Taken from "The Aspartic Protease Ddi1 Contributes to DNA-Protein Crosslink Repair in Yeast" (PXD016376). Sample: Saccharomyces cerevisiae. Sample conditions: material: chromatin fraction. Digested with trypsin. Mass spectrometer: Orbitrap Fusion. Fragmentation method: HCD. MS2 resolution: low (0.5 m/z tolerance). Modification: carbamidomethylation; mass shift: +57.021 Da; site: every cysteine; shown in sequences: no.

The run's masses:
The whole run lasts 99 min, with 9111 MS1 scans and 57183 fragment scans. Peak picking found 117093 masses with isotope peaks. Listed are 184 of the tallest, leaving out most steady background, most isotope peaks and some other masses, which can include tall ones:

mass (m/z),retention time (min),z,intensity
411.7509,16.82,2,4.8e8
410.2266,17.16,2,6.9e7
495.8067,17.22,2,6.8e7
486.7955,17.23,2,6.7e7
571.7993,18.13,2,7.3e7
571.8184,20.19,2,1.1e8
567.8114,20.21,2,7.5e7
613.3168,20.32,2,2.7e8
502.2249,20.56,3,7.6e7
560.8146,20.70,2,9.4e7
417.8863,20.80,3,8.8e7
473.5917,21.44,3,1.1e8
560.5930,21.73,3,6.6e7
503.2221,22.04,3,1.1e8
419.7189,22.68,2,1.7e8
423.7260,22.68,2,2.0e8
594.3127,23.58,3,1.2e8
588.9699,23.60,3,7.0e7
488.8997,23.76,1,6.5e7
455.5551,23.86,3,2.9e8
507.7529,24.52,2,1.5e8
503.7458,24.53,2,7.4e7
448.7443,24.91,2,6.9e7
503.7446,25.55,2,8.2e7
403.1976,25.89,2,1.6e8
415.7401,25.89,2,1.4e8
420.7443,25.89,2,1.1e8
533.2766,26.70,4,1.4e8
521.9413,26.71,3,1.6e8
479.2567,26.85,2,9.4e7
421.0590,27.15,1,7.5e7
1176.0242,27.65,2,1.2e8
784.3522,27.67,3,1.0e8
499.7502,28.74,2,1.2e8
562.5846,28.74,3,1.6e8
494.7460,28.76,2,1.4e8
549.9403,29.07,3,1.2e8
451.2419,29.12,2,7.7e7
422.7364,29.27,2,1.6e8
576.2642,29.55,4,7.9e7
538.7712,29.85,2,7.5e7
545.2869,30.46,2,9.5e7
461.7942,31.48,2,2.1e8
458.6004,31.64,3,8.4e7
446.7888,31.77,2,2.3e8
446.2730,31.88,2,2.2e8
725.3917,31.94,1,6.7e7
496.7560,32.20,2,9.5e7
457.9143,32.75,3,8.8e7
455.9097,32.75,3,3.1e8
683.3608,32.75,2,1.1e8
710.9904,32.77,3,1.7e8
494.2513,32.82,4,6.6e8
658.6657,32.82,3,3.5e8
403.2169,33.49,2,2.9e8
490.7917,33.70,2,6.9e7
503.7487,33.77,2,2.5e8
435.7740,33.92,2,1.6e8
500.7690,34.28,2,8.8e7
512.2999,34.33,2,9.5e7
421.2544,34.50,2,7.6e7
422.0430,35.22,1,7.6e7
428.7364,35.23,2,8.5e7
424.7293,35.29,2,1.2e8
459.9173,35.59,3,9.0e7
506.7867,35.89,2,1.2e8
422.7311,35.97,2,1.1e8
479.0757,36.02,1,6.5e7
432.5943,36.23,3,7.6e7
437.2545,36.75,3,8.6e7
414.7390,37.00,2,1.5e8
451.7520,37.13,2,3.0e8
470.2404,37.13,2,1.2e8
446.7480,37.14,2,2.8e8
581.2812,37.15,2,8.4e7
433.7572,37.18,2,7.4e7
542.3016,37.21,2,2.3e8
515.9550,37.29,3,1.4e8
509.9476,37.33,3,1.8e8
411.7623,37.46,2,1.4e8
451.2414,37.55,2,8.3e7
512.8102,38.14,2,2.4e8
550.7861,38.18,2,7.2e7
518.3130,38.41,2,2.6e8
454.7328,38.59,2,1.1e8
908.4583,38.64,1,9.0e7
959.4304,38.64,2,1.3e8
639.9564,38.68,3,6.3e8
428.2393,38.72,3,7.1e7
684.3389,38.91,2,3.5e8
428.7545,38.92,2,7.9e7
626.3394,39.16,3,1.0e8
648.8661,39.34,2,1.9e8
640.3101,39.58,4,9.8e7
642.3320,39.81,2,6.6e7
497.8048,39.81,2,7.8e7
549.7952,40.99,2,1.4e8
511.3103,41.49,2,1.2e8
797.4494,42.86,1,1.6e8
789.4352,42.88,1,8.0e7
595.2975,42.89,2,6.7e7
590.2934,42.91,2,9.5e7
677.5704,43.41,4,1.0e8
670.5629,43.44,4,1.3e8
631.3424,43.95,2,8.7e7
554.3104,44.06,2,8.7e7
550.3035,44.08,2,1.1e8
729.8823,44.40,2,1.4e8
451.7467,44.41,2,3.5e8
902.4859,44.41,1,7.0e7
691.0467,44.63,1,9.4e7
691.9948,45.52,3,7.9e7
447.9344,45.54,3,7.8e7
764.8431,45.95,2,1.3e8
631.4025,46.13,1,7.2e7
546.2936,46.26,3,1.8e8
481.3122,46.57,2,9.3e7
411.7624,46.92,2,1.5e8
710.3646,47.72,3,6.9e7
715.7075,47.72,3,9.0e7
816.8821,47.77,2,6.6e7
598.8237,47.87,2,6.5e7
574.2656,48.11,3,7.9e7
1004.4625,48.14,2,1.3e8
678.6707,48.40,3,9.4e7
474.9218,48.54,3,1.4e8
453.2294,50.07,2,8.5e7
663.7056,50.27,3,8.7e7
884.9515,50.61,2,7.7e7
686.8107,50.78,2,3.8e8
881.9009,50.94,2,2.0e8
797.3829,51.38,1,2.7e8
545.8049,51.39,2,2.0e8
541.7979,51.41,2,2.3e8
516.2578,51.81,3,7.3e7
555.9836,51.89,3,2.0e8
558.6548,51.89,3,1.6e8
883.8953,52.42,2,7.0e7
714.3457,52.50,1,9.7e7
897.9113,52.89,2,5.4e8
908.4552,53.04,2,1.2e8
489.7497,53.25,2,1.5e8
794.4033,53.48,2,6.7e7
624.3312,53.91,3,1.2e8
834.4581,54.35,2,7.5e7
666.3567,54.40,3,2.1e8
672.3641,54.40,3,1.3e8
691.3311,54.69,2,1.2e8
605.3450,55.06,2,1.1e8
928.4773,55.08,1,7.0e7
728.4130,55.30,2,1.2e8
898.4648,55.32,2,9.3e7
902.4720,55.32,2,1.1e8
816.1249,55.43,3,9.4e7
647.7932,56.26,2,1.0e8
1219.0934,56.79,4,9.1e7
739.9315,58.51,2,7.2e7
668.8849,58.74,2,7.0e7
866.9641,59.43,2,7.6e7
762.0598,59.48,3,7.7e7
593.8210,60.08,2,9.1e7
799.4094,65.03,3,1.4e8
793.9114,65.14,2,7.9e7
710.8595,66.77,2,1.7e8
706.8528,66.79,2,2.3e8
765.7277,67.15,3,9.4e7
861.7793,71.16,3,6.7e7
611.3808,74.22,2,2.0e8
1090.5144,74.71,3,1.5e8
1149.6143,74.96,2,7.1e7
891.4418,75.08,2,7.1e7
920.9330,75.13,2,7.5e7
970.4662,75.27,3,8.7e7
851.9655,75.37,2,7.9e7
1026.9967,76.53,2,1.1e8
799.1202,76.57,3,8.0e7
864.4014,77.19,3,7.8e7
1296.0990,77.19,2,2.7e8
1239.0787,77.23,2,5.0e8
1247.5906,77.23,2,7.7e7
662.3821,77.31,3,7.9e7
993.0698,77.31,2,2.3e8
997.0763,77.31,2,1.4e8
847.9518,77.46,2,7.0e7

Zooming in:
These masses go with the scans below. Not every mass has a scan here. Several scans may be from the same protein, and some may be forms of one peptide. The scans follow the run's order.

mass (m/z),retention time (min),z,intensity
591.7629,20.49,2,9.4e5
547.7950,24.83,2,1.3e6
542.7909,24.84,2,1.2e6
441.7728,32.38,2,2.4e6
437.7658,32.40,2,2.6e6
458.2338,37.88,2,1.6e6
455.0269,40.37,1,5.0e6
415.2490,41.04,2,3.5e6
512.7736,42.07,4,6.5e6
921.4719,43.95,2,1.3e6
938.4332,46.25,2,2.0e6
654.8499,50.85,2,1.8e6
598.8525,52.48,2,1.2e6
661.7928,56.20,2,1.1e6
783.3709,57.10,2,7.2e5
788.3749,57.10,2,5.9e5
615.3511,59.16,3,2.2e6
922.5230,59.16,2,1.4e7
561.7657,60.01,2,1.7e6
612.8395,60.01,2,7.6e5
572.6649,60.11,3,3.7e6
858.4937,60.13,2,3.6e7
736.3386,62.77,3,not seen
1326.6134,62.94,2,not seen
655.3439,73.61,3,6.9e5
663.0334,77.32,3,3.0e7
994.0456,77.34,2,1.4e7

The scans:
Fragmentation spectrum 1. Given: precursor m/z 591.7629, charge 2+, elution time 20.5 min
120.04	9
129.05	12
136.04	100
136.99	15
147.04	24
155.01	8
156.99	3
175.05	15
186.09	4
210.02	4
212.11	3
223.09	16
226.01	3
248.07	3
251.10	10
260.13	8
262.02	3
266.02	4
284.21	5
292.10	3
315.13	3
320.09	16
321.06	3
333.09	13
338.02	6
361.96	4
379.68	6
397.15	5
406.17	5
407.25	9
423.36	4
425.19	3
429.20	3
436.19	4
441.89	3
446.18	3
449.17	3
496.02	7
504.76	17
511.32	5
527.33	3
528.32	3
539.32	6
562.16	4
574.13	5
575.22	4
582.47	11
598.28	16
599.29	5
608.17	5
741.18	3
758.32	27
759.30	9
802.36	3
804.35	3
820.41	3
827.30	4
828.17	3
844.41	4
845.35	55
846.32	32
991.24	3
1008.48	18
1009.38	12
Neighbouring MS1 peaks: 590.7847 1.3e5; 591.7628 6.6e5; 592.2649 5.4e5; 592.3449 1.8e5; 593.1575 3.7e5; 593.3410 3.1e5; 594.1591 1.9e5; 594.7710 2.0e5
Sequence: SSYSCSNLEK(+8.01) (confidence 99%)
Fragment annotation: 136.04 -> immonium Y, 147.04 -> a2, 155.01 -> y1, 156.99 -> b2-H2O, 175.05 -> b2, 284.21 -> y2, 320.09 -> b3-H2O, 338.02 -> b3, 379.68 -> y6++, 407.25 -> b4-H2O, 425.19 -> b4, 504.76 -> y8++, 511.32 -> y4, 598.28 -> y5, 599.29 -> y5 M+1, 758.32 -> y6, 759.30 -> y6 M+1, 827.30 -> y7-H2O, 845.35 -> y7, 846.32 -> y7 M+1, 1008.48 -> y8, 1009.38 -> y8 M+1

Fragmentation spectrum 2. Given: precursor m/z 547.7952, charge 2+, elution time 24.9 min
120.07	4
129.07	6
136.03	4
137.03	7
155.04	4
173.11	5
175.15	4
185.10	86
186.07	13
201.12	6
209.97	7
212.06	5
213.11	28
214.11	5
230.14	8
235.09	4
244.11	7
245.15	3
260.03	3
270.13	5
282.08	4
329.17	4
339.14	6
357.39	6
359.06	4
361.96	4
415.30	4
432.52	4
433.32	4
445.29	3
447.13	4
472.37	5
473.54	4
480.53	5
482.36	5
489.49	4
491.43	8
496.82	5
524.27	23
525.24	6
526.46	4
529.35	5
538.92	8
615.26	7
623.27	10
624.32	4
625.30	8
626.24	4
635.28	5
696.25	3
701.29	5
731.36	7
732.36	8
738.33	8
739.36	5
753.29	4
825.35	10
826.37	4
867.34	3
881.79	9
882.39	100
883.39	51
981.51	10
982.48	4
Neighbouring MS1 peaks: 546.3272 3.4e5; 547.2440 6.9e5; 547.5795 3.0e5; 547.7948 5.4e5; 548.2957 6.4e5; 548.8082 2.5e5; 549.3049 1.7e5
Sequence: LVGSDVGQGPR(+10.01) (confidence 99%)
Fragment annotation: 185.10 -> y1 or a2, 213.11 -> b2, 270.13 -> b3, 282.08 -> y2, 329.17 -> a4, 524.27 -> y5, 525.24 -> y5 M+1, 623.27 -> y6, 624.32 -> y6 M+1, 825.35 -> y8, 826.37 -> y8 M+1, 882.39 -> y9, 883.39 -> y9 M+1, 981.51 -> y10, 982.48 -> y10 M+1

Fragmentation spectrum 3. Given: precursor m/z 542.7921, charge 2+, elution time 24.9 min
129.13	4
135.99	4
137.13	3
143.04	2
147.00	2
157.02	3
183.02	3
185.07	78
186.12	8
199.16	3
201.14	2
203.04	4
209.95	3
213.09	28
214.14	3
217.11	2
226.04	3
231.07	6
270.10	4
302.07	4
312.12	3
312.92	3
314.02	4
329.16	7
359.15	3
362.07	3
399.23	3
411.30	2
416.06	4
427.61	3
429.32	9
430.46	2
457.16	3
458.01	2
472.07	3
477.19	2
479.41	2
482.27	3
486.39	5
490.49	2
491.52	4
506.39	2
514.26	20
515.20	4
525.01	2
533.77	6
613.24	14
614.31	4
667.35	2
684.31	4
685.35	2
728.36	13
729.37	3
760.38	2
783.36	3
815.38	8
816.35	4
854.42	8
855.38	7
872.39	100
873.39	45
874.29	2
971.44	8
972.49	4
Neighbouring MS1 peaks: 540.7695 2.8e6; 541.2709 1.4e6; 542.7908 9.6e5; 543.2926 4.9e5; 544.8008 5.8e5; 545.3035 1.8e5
Compared with scan 2, the neutral mass is about 10.01 Da lighter. Recurring here: that scan's b2 and b3. Moved by the same mass: scan 2's y5 to 514.26, y6 to 613.24, y8 to 815.38, y9 to 872.39, y10 to 971.44.
Sequence: LVGSDVGQGPR (confidence 99%)
Fragment annotation: 185.07 -> a2, 213.09 -> b2, 270.10 -> b3, 312.12 -> y3-NH3, 457.16 -> y4, 514.26 -> y5, 515.20 -> y5 M+1, 613.24 -> y6, 614.31 -> y6 M+1, 728.36 -> y7, 729.37 -> y7 M+1, 815.38 -> y8, 816.35 -> y8 M+1, 854.42 -> y9-H2O, 872.39 -> y9, 873.39 -> y9 M+1, 971.44 -> y10, 972.49 -> y10 M+1

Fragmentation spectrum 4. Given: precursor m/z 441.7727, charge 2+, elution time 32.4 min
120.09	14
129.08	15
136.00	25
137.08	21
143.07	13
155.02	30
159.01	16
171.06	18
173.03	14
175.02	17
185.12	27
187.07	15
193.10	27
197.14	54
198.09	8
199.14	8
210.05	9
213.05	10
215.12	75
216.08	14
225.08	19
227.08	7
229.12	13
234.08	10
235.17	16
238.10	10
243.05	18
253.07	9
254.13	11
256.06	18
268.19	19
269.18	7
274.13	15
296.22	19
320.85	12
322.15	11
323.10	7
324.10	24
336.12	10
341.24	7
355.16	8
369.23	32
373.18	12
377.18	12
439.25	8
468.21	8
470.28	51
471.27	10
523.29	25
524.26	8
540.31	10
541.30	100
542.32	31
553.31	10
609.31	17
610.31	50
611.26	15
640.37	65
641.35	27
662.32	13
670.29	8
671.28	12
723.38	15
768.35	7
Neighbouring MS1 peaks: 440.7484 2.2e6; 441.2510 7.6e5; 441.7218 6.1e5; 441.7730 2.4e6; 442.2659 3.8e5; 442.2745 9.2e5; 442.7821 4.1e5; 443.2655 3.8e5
Sequence: ELVATTLK(+8.01) (confidence 99%)
Fragment annotation: 155.02 -> y1, 215.12 -> a2, 225.08 -> b2-H2O, 243.05 -> b2, 268.19 -> y2, 320.85 -> y6++, 324.10 -> b3-H2O, 369.23 -> y3, 377.18 -> y7++, 470.28 -> y4, 471.27 -> y4 M+1, 523.29 -> y5-H2O, 541.30 -> y5, 542.32 -> y5 M+1, 640.37 -> y6, 641.35 -> y6 M+1

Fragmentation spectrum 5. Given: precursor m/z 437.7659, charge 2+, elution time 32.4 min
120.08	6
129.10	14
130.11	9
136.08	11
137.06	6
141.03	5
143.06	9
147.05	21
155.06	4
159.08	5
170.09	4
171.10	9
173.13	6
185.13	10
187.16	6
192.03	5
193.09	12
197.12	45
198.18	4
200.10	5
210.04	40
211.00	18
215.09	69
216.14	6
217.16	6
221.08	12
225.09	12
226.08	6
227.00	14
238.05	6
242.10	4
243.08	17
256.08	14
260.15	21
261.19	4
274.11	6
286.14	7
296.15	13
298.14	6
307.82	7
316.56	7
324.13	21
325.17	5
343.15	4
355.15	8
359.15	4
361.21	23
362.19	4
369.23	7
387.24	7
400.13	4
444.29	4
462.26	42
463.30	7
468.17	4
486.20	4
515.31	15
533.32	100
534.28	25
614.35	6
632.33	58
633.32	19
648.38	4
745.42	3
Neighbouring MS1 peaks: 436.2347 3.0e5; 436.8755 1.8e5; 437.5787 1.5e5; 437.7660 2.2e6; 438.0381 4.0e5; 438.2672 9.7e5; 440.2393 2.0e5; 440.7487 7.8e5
Relative to scan 4, this peptide measures about 8.01 Da lighter. The peaks in common include scan 4's b2. Shifted by that mass: scan 4's y1 to 147.05, y2 to 260.15, y3 to 361.21, y4 to 462.26, y5 to 533.32.
Sequence: ELVATTLK (confidence 99%)
Fragment annotation: 129.10 -> y1-H2O, 147.05 -> y1, 215.09 -> a2, 225.09 -> b2-H2O, 242.10 -> y2-H2O, 243.08 -> b2, 260.15 -> y2, 324.13 -> b3-H2O, 343.15 -> y3-H2O, 361.21 -> y3, 362.19 -> y3 M+1, 444.29 -> y4-H2O, 462.26 -> y4, 463.30 -> y4 M+1, 515.31 -> y5-H2O, 533.32 -> y5, 534.28 -> y5 M+1, 614.35 -> y6-H2O, 632.33 -> y6, 633.32 -> y6 M+1, 745.42 -> y7

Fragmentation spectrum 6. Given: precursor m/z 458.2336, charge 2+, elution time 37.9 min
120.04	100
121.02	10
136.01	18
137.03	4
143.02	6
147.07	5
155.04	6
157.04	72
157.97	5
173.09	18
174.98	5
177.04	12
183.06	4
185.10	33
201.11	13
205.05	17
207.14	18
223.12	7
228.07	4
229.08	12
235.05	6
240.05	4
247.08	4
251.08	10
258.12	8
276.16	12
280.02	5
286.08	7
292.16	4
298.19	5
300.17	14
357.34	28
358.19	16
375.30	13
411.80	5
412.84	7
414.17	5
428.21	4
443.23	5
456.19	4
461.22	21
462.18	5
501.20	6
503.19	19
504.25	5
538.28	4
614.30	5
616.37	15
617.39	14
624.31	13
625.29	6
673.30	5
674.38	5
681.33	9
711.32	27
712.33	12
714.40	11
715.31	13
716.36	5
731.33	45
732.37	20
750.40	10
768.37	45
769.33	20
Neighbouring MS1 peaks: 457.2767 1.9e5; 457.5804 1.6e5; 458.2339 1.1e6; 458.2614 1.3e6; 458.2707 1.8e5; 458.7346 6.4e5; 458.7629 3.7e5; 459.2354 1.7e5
Sequence: FGSYYLR(+10.01) (confidence 99%)
Fragment annotation: 136.01 -> immonium Y, 177.04 -> a2, 185.10 -> y1, 205.05 -> b2, 292.16 -> b3, 298.19 -> y2, 443.23 -> y3-H2O, 461.22 -> y3, 462.18 -> y3 M+1, 624.31 -> y4, 625.29 -> y4 M+1, 711.32 -> y5, 712.33 -> y5 M+1, 731.33 -> b6, 732.37 -> b6 M+1, 750.40 -> y6-H2O, 768.37 -> y6, 769.33 -> y6 M+1

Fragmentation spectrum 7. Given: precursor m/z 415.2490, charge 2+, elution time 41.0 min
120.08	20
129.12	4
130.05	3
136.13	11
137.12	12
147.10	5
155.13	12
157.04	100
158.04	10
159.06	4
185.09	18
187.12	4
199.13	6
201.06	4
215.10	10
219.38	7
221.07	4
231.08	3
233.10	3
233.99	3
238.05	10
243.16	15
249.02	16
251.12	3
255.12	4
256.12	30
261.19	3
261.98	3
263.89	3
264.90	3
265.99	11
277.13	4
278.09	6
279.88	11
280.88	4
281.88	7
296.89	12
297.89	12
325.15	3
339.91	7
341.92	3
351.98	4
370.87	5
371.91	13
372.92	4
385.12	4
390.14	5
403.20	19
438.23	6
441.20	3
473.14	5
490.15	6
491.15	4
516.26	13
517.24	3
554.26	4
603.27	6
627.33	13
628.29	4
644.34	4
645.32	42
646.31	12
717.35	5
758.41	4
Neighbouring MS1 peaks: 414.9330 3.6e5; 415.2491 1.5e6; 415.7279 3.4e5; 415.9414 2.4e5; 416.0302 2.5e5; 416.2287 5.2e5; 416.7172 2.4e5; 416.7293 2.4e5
Sequence: no reliable match

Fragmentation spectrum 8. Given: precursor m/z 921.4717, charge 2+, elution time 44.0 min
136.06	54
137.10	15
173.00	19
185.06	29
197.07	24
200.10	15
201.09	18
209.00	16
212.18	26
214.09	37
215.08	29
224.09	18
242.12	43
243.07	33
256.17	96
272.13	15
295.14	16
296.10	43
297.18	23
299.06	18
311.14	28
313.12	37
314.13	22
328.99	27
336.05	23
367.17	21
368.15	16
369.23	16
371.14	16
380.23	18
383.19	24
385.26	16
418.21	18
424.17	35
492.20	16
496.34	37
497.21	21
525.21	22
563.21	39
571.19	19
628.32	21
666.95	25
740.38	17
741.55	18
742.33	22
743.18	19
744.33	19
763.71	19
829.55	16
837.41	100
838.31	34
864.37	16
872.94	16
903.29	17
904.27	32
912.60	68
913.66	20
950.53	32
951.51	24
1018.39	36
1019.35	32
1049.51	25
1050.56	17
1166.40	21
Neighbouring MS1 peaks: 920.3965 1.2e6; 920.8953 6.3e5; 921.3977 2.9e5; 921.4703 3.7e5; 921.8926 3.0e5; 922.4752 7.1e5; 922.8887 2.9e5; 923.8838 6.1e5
Sequence: TAYSSPSVVLPSQTPDGK(+8.01) (confidence 99%)
Fragment annotation: 136.06 -> immonium Y, 173.00 -> b2, 212.18 -> y2, 336.05 -> b3, 424.17 -> y4, 492.20 -> b5-H2O, 525.21 -> y5, 666.95 -> y13++, 740.38 -> y7, 837.41 -> y8, 838.31 -> y8 M+1, 912.60 -> precursor-H2O++, 950.53 -> y9, 951.51 -> y9 M+1, 1049.51 -> y10, 1050.56 -> y10 M+1

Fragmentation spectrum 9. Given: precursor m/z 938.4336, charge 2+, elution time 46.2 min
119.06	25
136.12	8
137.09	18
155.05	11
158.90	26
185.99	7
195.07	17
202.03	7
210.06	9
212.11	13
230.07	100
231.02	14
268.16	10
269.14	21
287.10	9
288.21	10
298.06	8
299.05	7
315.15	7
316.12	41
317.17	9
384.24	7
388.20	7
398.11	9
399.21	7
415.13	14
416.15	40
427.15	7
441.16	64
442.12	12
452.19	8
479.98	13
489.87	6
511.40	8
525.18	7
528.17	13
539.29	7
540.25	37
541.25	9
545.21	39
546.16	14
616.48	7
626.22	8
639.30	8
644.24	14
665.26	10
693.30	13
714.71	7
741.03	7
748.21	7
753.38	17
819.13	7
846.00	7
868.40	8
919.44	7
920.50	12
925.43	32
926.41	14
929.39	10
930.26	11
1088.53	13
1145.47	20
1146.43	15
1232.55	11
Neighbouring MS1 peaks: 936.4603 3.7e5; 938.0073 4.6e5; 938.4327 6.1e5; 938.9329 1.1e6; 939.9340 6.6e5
Sequence: TQWEVSGYGDNVVGDNK(+8.01) (confidence 99%)
Fragment annotation: 136.12 -> immonium Y, 137.09 -> y1-H2O, 155.05 -> y1, 202.03 -> a2, 212.11 -> b2-H2O, 230.07 -> b2, 269.14 -> y2, 384.24 -> y3, 388.20 -> a3, 398.11 -> b3-H2O, 416.15 -> b3, 441.16 -> y4, 442.12 -> y4 M+1, 528.17 -> b4-NH3, 540.25 -> y5, 541.25 -> y5 M+1, 545.21 -> b4, 546.16 -> b4 M+1, 626.22 -> b5-H2O, 639.30 -> y6, 644.24 -> b5, 753.38 -> y7, 868.40 -> y8, 925.43 -> y9, 926.41 -> y9 M+1, 929.39 -> precursor-H2O++, 1088.53 -> y10, 1145.47 -> y11, 1146.43 -> y11 M+1, 1232.55 -> y12

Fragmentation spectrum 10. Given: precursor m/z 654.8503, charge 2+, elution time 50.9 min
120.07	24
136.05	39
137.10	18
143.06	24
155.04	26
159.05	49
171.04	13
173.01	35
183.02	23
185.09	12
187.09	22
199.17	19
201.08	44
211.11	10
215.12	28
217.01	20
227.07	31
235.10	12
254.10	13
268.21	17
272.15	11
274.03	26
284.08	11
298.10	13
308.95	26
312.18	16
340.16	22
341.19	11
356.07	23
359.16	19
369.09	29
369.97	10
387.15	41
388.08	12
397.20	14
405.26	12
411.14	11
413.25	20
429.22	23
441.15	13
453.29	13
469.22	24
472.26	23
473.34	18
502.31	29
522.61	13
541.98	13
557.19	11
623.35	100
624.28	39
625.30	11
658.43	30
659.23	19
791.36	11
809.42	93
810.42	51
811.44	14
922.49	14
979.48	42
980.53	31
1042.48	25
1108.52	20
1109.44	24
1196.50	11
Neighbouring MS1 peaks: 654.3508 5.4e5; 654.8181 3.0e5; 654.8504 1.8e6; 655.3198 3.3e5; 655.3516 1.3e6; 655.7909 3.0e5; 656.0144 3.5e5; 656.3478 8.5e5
Sequence: ISEGIWPEEIK(+8.01) (confidence 99%)
Fragment annotation: 155.04 -> y1, 159.05 -> immonium W, 173.01 -> a2, 183.02 -> b2-H2O, 201.08 -> b2, 268.21 -> y2, 312.18 -> b3-H2O or y5++, 359.16 -> a4, 369.09 -> b4-H2O, 369.97 -> b4-H2O M+1, 387.15 -> b4, 388.08 -> b4 M+1, 397.20 -> y3, 405.26 -> y6++, 472.26 -> a5, 623.35 -> y5, 624.28 -> y5 M+1, 791.36 -> y6-H2O, 809.42 -> y6, 810.42 -> y6 M+1, 922.49 -> y7, 979.48 -> y8, 980.53 -> y8 M+1, 1108.52 -> y9

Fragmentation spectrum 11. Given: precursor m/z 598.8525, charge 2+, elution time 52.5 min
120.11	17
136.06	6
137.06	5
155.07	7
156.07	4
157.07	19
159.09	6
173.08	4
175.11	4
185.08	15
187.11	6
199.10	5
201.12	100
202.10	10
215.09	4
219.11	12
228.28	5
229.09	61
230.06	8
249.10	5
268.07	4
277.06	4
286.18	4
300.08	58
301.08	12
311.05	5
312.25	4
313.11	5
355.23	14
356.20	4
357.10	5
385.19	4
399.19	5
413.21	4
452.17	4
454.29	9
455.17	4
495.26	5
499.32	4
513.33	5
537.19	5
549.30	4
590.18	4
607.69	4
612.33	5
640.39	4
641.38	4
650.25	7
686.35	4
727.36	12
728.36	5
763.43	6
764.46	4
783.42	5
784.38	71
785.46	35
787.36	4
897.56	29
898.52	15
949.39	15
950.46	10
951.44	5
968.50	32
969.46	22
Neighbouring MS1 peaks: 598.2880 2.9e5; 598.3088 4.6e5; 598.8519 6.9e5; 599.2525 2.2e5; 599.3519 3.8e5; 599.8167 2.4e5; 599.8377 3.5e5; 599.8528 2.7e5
Sequence: DIALGSSVVSIK(+8.01) (confidence 99%)
Fragment annotation: 155.07 -> y1, 201.12 -> a2, 229.09 -> b2, 268.07 -> y2, 300.08 -> b3, 355.23 -> y3, 356.20 -> y3 M+1, 385.19 -> a4, 413.21 -> b4, 452.17 -> b5-H2O, 454.29 -> y4, 455.17 -> y4 M+1, 640.39 -> y6, 727.36 -> y7, 728.36 -> y7 M+1, 784.38 -> y8, 785.46 -> y8 M+1, 897.56 -> y9, 898.52 -> y9 M+1, 968.50 -> y10, 969.46 -> y10 M+1

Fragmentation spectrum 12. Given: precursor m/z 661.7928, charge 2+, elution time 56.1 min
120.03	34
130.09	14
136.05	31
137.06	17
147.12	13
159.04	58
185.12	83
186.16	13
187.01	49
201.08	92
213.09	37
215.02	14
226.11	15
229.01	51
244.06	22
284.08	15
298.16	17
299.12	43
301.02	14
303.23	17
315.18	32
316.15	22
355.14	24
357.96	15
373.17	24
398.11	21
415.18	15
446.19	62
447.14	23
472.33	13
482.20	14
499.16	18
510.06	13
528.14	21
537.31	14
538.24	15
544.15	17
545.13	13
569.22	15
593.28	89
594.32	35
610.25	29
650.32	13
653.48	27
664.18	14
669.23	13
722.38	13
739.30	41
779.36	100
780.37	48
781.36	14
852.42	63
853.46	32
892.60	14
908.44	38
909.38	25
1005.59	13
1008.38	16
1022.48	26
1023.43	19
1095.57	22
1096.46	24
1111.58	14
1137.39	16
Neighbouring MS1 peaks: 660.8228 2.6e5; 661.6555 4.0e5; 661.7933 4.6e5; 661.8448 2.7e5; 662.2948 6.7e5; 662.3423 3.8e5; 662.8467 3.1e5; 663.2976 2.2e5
Sequence: DANNEWFFNR(+10.01) (confidence 99%)
Fragment annotation: 120.03 -> immonium F, 185.12 -> y1, 187.01 -> b2, 284.08 -> b3-NH3, 299.12 -> y2, 301.02 -> b3, 398.11 -> b4-NH3, 415.18 -> b4, 446.19 -> y3, 447.14 -> y3 M+1, 544.15 -> b5, 593.28 -> y4, 594.32 -> y4 M+1, 779.36 -> y5, 780.37 -> y5 M+1, 908.44 -> y6, 909.38 -> y6 M+1, 1022.48 -> y7, 1023.43 -> y7 M+1

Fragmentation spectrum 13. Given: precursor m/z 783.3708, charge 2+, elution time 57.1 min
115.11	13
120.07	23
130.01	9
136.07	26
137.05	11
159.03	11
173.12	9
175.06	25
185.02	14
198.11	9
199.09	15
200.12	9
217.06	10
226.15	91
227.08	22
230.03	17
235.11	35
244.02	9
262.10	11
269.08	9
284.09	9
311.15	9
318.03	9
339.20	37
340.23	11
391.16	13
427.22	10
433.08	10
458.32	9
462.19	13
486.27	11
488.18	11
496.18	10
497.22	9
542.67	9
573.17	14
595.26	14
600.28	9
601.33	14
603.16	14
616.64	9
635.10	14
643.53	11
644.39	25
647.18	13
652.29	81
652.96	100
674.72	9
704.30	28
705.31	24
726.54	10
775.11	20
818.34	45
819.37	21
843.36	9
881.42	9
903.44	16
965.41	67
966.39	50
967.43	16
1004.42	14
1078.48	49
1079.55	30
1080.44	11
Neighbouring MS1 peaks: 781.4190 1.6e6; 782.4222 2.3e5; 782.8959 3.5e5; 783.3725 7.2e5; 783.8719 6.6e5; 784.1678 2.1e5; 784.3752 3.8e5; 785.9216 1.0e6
Sequence: DFPQLFNGGQATDR (confidence 99%)
Fragment annotation: 120.07 -> immonium F, 175.06 -> y1, 235.11 -> a2, 391.16 -> y3, 462.19 -> y4, 488.18 -> b4, 601.33 -> b5, 647.18 -> y6, 652.29 -> y12++, 704.30 -> y7, 818.34 -> y8, 819.37 -> y8 M+1, 965.41 -> y9, 966.39 -> y9 M+1, 1078.48 -> y10, 1079.55 -> y10 M+1

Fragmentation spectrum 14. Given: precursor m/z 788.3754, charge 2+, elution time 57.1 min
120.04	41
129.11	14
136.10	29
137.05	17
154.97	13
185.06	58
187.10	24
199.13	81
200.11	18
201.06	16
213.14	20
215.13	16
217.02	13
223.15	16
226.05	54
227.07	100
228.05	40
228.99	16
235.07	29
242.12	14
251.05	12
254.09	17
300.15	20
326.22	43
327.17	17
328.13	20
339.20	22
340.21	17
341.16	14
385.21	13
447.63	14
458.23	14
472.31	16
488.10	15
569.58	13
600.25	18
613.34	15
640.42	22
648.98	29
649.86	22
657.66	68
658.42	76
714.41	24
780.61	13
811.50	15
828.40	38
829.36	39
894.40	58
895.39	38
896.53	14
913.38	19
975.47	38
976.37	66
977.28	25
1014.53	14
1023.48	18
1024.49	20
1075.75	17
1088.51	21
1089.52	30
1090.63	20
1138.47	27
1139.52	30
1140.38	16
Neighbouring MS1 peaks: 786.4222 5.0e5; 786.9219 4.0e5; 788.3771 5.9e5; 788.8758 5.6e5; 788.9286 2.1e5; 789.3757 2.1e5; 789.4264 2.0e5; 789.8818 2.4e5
Relative to scan 13, the neutral mass is about 10.01 Da heavier. Shared peaks include that scan's b4. Shifted by that mass: that scan's y1 to 185.06, y4 to 472.31, y7 to 714.41, y8 to 828.40, y9 to 975.47.
Sequence: DFPQLFNGGQATDR(+10.01) (confidence 99%)
Fragment annotation: 120.04 -> immonium F, 185.06 -> y1, 235.07 -> a2, 300.15 -> y2, 472.31 -> y4, 488.10 -> b4, 600.25 -> y5, 657.66 -> y12++ or y6, 714.41 -> y7, 828.40 -> y8, 975.47 -> y9, 976.37 -> b9, 977.28 -> b9 M+1, 1088.51 -> y10

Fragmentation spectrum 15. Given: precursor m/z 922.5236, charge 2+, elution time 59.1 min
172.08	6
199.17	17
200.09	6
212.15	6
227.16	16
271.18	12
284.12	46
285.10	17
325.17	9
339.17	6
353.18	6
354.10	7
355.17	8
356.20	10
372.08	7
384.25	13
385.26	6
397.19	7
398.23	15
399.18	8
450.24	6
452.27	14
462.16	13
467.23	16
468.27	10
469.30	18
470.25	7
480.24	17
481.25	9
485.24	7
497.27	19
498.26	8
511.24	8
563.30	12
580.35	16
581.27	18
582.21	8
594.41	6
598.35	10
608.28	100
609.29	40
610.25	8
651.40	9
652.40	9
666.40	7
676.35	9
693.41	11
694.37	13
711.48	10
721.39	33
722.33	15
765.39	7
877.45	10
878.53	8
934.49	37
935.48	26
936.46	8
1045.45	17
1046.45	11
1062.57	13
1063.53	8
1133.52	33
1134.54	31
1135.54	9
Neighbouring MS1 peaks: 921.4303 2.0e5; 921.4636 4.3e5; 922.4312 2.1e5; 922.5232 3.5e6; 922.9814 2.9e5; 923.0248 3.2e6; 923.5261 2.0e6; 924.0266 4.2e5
Sequence: LLGNVTIAQGGVLPNIHQ (confidence 99%)
Fragment annotation: 199.17 -> a2, 227.16 -> b2, 284.12 -> y2, 397.19 -> y3, 398.23 -> b4, 469.30 -> a5, 480.24 -> b5-NH3, 497.27 -> b5, 498.26 -> b5 M+1, 511.24 -> y4, 580.35 -> b6-H2O, 581.27 -> b6-NH3, 582.21 -> b6-NH3 M+1, 598.35 -> b6, 608.28 -> y5, 609.29 -> y5 M+1, 693.41 -> b7-H2O, 694.37 -> b7-NH3, 711.48 -> b7, 721.39 -> y6, 722.33 -> y6 M+1, 765.39 -> b8-NH3, 877.45 -> y8, 934.49 -> y9, 935.48 -> y9 M+1, 1062.57 -> y10, 1063.53 -> y10 M+1, 1133.52 -> y11

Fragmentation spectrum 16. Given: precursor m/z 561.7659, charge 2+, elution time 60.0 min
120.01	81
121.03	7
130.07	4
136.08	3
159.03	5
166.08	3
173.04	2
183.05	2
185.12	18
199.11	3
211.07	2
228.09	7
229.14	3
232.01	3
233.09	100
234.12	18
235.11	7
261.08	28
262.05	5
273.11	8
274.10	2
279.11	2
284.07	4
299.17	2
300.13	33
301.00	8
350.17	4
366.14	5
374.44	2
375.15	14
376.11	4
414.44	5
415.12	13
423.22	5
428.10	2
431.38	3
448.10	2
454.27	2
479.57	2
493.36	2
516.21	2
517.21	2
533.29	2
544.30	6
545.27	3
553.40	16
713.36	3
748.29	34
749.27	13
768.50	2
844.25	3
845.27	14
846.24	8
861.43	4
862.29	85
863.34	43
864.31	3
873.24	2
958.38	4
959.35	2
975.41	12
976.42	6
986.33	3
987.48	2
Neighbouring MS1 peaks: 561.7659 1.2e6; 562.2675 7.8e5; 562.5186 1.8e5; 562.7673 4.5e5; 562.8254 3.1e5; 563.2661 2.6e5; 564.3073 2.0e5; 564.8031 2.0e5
Sequence: FLNWFDDR(+10.01) (confidence 99%)
Fragment annotation: 159.03 -> immonium W, 185.12 -> y1, 233.09 -> a2, 261.08 -> b2, 273.11 -> y4-H2O++ or y4-NH3++, 300.13 -> y2, 375.15 -> b3, 376.11 -> b3 M+1, 415.12 -> y3, 533.29 -> a4, 748.29 -> y5, 749.27 -> y5 M+1, 844.25 -> y6-H2O, 845.27 -> y6-NH3, 846.24 -> y6-NH3 M+1, 862.29 -> y6, 863.34 -> y6 M+1, 958.38 -> y7-NH3, 959.35 -> y7-NH3 M+1, 975.41 -> y7, 976.42 -> y7 M+1

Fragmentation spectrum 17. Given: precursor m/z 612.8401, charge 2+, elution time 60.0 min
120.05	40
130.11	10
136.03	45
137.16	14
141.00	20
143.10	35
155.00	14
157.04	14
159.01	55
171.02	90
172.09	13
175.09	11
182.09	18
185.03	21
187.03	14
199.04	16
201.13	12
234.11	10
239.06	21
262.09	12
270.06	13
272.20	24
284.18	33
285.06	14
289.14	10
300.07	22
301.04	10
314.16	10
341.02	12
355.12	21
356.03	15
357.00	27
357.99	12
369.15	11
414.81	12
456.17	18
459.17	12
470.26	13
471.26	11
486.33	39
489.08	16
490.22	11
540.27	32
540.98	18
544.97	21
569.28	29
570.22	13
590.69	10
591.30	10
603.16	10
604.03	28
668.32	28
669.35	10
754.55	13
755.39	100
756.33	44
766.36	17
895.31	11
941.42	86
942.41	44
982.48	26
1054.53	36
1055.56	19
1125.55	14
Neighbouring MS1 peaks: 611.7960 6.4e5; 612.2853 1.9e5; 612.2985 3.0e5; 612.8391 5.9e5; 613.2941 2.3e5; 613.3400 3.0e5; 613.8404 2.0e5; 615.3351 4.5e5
Sequence: VALWSVLDADK(+8.01) (confidence 99%)
Fragment annotation: 143.10 -> a2, 155.00 -> y1, 159.01 -> immonium W, 171.02 -> b2, 270.06 -> y2, 284.18 -> b3, 341.02 -> y3, 456.17 -> y4, 470.26 -> b4, 569.28 -> y5, 570.22 -> y5 M+1, 604.03 -> precursor-H2O++, 668.32 -> y6, 669.35 -> y6 M+1, 755.39 -> y7, 756.33 -> y7 M+1, 941.42 -> y8, 942.41 -> y8 M+1, 1054.53 -> y9, 1055.56 -> y9 M+1, 1125.55 -> y10

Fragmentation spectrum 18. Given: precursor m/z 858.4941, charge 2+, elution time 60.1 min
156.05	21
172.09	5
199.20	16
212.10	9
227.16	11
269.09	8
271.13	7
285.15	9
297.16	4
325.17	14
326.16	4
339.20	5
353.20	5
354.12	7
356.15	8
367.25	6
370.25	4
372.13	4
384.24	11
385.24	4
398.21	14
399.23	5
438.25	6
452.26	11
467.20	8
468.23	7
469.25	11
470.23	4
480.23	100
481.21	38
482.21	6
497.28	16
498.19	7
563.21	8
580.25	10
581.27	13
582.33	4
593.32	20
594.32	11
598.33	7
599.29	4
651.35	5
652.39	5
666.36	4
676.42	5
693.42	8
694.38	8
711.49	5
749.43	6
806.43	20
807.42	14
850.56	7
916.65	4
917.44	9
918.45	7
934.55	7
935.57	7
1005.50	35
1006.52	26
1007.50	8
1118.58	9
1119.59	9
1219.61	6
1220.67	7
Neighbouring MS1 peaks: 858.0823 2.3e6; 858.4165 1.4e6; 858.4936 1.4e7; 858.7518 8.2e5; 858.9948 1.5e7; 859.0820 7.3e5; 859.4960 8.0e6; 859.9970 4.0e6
Against scan 15, the neutral mass is about 128.06 Da lighter. Shared peaks include scan 15's b2, b4, b5, b6 and b7. Moved by the same mass: that scan's y2 to 156.05 (y1 here), y3 to 269.09 (y2 here), y5 to 480.23 (y4 here), y6 to 593.32 (y5 here), y8 to 749.43 (y7 here).
Sequence: LLGNVTIAQGGVLPNIH (confidence 99%)
Fragment annotation: 156.05 -> y1, 199.20 -> a2, 227.16 -> b2, 269.09 -> y2, 370.25 -> a4, 398.21 -> b4, 399.23 -> b4 M+1, 469.25 -> a5, 480.23 -> y4, 481.21 -> y4 M+1, 497.28 -> b5, 498.19 -> b5 M+1, 580.25 -> b6-H2O, 581.27 -> b6-NH3, 582.33 -> b6-NH3 M+1, 593.32 -> y5, 598.33 -> b6, 693.42 -> b7-H2O, 711.49 -> b7, 749.43 -> y7, 806.43 -> y8, 917.44 -> y9-NH3, 918.45 -> y9-NH3 M+1, 934.55 -> y9, 1005.50 -> y10, 1118.58 -> y11

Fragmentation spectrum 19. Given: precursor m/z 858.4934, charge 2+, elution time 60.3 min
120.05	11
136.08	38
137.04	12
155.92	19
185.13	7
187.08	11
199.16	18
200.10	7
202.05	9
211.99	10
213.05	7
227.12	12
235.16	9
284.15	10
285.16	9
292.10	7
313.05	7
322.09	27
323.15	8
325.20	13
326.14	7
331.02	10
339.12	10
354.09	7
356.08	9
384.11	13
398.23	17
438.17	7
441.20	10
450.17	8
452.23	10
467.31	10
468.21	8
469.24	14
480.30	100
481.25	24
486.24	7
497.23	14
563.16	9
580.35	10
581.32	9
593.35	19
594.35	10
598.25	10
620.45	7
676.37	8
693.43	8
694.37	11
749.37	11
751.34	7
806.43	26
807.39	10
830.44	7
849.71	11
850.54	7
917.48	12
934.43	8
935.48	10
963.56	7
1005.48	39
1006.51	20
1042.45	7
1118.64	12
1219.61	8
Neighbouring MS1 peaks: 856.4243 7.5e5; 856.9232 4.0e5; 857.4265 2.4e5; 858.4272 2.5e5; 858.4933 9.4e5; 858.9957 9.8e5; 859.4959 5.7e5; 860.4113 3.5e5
Same precursor as scan 18 and at about the same time. Shared peaks include scan 18's y1, y4, y5, y7, y8, y9, y10 and y11.
Sequence: LLGNVTIAQGGVLPNIH (confidence 99%)
Fragment annotation: 155.92 -> y1, 199.16 -> a2, 227.12 -> b2, 284.15 -> b3, 398.23 -> b4, 469.24 -> a5, 480.30 -> y4, 481.25 -> y4 M+1, 497.23 -> b5, 580.35 -> b6-H2O, 593.35 -> y5, 594.35 -> y5 M+1, 598.25 -> b6, 693.43 -> b7-H2O, 694.37 -> b7-NH3, 749.37 -> y7, 806.43 -> y8, 807.39 -> y8 M+1, 849.71 -> precursor-H2O++, 917.48 -> y9-NH3, 934.43 -> y9, 1005.48 -> y10, 1118.64 -> y11

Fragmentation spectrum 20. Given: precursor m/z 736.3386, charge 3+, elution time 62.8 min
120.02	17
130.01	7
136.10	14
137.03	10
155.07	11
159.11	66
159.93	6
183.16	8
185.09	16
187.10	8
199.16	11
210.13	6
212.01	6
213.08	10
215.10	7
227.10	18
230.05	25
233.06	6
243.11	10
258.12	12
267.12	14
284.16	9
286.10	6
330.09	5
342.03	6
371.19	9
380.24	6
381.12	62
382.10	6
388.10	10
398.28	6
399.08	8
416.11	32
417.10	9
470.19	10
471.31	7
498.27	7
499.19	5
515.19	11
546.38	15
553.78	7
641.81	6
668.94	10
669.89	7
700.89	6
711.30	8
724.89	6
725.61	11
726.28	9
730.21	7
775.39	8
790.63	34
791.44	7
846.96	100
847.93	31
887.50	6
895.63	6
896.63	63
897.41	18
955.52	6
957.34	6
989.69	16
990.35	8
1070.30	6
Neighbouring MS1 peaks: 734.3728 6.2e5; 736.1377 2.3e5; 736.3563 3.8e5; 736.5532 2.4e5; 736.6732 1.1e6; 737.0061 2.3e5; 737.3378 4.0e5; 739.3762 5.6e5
Sequence: DNWVIEIMDQR(+10.01)GDEDPEK(+8.01) (confidence 99%)
Fragment annotation: 155.07 -> y1, 159.11 -> immonium W, 212.01 -> b2-H2O, 213.08 -> b2-NH3, 230.05 -> b2, 258.12 -> b4++, 267.12 -> y2-NH3, 284.16 -> y2, 381.12 -> y3, 382.10 -> y3 M+1, 388.10 -> a3, 399.08 -> b3-NH3 or y7++, 416.11 -> b3, 417.10 -> b3 M+1, 515.19 -> b4, 546.38 -> y9++, 726.28 -> y12++, 790.63 -> y13++, 846.96 -> y14++, 887.50 -> y15-H2O++, 896.63 -> y15++, 989.69 -> y16++

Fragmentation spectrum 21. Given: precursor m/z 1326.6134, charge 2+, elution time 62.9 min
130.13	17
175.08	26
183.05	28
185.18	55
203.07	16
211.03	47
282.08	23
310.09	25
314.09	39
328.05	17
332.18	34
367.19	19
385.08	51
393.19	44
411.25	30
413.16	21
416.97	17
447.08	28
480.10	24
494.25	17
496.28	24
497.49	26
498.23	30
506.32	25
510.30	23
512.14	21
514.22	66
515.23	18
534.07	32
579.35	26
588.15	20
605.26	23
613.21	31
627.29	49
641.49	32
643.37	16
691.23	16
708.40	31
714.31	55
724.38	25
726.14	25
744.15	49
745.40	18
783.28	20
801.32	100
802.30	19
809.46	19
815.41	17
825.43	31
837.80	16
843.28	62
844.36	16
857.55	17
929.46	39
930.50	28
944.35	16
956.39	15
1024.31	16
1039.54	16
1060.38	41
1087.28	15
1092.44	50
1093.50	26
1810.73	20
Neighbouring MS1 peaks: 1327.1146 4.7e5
Sequence: TTEDSPLVTLEMENYQSSIEAER(+10.01) (confidence 99%)
Fragment annotation: 175.08 -> a2, 185.18 -> y1, 203.07 -> b2, 314.09 -> y2, 332.18 -> b3, 367.19 -> y3-H2O, 385.08 -> y3, 447.08 -> b4, 514.22 -> y4, 515.23 -> y4 M+1, 534.07 -> b5, 613.21 -> b6-H2O, 627.29 -> y5, 714.31 -> y6, 726.14 -> b7-H2O, 744.15 -> b7, 783.28 -> y7-H2O, 801.32 -> y7, 802.30 -> y7 M+1, 815.41 -> a8, 843.28 -> b8, 844.36 -> b8 M+1, 929.46 -> y8, 930.50 -> y8 M+1, 944.35 -> b9, 1039.54 -> b10-H2O, 1060.38 -> y18++, 1092.44 -> y9, 1093.50 -> y9 M+1

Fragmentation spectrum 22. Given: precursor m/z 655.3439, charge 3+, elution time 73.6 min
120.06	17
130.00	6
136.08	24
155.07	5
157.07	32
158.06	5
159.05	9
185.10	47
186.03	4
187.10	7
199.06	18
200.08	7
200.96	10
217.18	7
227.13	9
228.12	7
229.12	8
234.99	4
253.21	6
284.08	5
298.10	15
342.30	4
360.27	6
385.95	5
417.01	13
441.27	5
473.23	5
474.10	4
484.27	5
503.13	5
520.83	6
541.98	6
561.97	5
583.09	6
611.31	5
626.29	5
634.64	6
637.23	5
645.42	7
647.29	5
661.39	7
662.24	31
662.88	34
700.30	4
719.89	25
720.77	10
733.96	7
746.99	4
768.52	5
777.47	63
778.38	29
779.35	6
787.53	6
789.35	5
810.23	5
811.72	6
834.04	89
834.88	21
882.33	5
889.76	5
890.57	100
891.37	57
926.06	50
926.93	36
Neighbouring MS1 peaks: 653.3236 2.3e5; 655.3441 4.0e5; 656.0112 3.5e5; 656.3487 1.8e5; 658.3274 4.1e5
Sequence: LALIDDFR(+10.01)EAYYWLR(+10.01) (confidence 99%)
Fragment annotation: 120.06 -> immonium F, 136.08 -> immonium Y, 157.07 -> a2, 159.05 -> immonium W, 185.10 -> y1 or b2, 298.10 -> y2 or b3, 484.27 -> y3, 647.29 -> y4, 662.24 -> y9++, 719.89 -> y10++, 777.47 -> y11++, 810.23 -> y5, 834.04 -> y12++ or b13++, 890.57 -> y13++ or b14++, 926.06 -> y14++

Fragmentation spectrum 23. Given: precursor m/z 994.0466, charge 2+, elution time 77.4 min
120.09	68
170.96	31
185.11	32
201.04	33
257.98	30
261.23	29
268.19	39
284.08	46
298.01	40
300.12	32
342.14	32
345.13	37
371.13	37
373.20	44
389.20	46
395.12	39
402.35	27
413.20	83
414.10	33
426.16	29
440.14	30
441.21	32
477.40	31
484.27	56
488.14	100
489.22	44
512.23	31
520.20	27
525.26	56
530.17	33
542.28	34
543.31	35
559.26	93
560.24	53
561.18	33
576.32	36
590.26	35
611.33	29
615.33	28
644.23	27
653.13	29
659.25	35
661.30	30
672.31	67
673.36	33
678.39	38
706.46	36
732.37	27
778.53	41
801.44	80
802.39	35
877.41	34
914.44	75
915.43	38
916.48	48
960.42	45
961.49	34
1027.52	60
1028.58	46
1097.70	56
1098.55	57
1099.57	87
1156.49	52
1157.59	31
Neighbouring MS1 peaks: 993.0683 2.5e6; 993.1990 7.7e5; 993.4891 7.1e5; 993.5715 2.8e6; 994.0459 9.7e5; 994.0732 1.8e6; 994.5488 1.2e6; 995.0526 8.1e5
Sequence: AVLEYLAAEILELAGNAAR (confidence 99%)
Fragment annotation: 170.96 -> b2, 284.08 -> b3, 395.12 -> b4-H2O, 413.20 -> b4, 488.14 -> y5, 489.22 -> y5 M+1, 559.26 -> y6, 576.32 -> b5, 661.30 -> a6, 672.31 -> y7, 673.36 -> y7 M+1, 706.46 -> y14++, 732.37 -> a7, 801.44 -> y8, 802.39 -> y8 M+1, 914.44 -> y9, 915.43 -> y9 M+1, 960.42 -> b9, 961.49 -> b9 M+1, 1027.52 -> y10, 1028.58 -> y10 M+1, 1156.49 -> y11, 1157.59 -> y11 M+1

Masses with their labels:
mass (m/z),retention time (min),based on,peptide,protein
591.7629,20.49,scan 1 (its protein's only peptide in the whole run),SSYSCSNLEK(+8.01),AIM45 (rests on one peptide)
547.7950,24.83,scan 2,LVGSDVGQGPR(+10.01),PMT2
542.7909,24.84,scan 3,LVGSDVGQGPR,PMT2
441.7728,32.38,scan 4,ELVATTLK(+8.01),RLP24
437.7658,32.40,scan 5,ELVATTLK,RLP24
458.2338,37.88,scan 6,FGSYYLR(+10.01),PMT2 (or a close relative)
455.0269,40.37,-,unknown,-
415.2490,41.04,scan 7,unknown,-
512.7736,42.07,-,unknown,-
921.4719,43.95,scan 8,TAYSSPSVVLPSQTPDGK(+8.01),STT3
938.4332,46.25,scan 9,TQWEVSGYGDNVVGDNK(+8.01),PMT2
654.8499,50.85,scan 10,ISEGIWPEEIK(+8.01),STT3
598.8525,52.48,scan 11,DIALGSSVVSIK(+8.01),PMT2
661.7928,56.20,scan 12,DANNEWFFNR(+10.01),PMT2
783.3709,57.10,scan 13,DFPQLFNGGQATDR,STT3
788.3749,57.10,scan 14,DFPQLFNGGQATDR(+10.01),STT3
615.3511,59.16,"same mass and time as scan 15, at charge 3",LLGNVTIAQGGVLPNIHQ,HTA1 (or a close relative)
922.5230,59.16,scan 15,LLGNVTIAQGGVLPNIHQ,HTA1 (or a close relative)
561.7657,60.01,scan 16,FLNWFDDR(+10.01),STT3
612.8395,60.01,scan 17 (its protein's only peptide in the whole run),VALWSVLDADK(+8.01),DLD1 (rests on one peptide)
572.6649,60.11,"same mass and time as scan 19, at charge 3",LLGNVTIAQGGVLPNIH,HTA1 (or a close relative)
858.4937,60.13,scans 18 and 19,LLGNVTIAQGGVLPNIH,HTA1 (or a close relative)
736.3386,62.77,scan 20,DNWVIEIMDQR(+10.01)GDEDPEK(+8.01),PMT2
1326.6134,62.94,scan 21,TTEDSPLVTLEMENYQSSIEAER(+10.01),HXT5
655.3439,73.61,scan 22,LALIDDFR(+10.01)EAYYWLR(+10.01),STT3
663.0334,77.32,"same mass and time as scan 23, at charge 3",AVLEYLAAEILELAGNAAR,HTA1 (or a close relative)
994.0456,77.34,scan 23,AVLEYLAAEILELAGNAAR,HTA1 (or a close relative)

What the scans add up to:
- Scans 2, 3, 6, 9, 11, 12 and 20: 6 peptides of Dolichyl-phosphate-mannose--protein mannosyltransferase 2 (PMT2, P31382). These scans cover residues 99-105, 330-352, 384-393 and 439-473 of its 759 residues. 1 of the peptides could also come from a close relative.
- Scans 8, 10, 13, 14, 16 and 22: 5 peptides of Dolichyl-diphosphooligosaccharide--protein glycosyltransferase subunit STT3 (STT3, P39007). These scans cover residues 66-73, 472-504, 593-603 and 636-649 of its 718 residues.
- Scans 15, 18, 19 and 23: 3 peptides of Histone H2A.1 (HTA1, P04911). These scans cover residues 55-73 and 98-115 of its 132 residues. Each could also come from a close relative.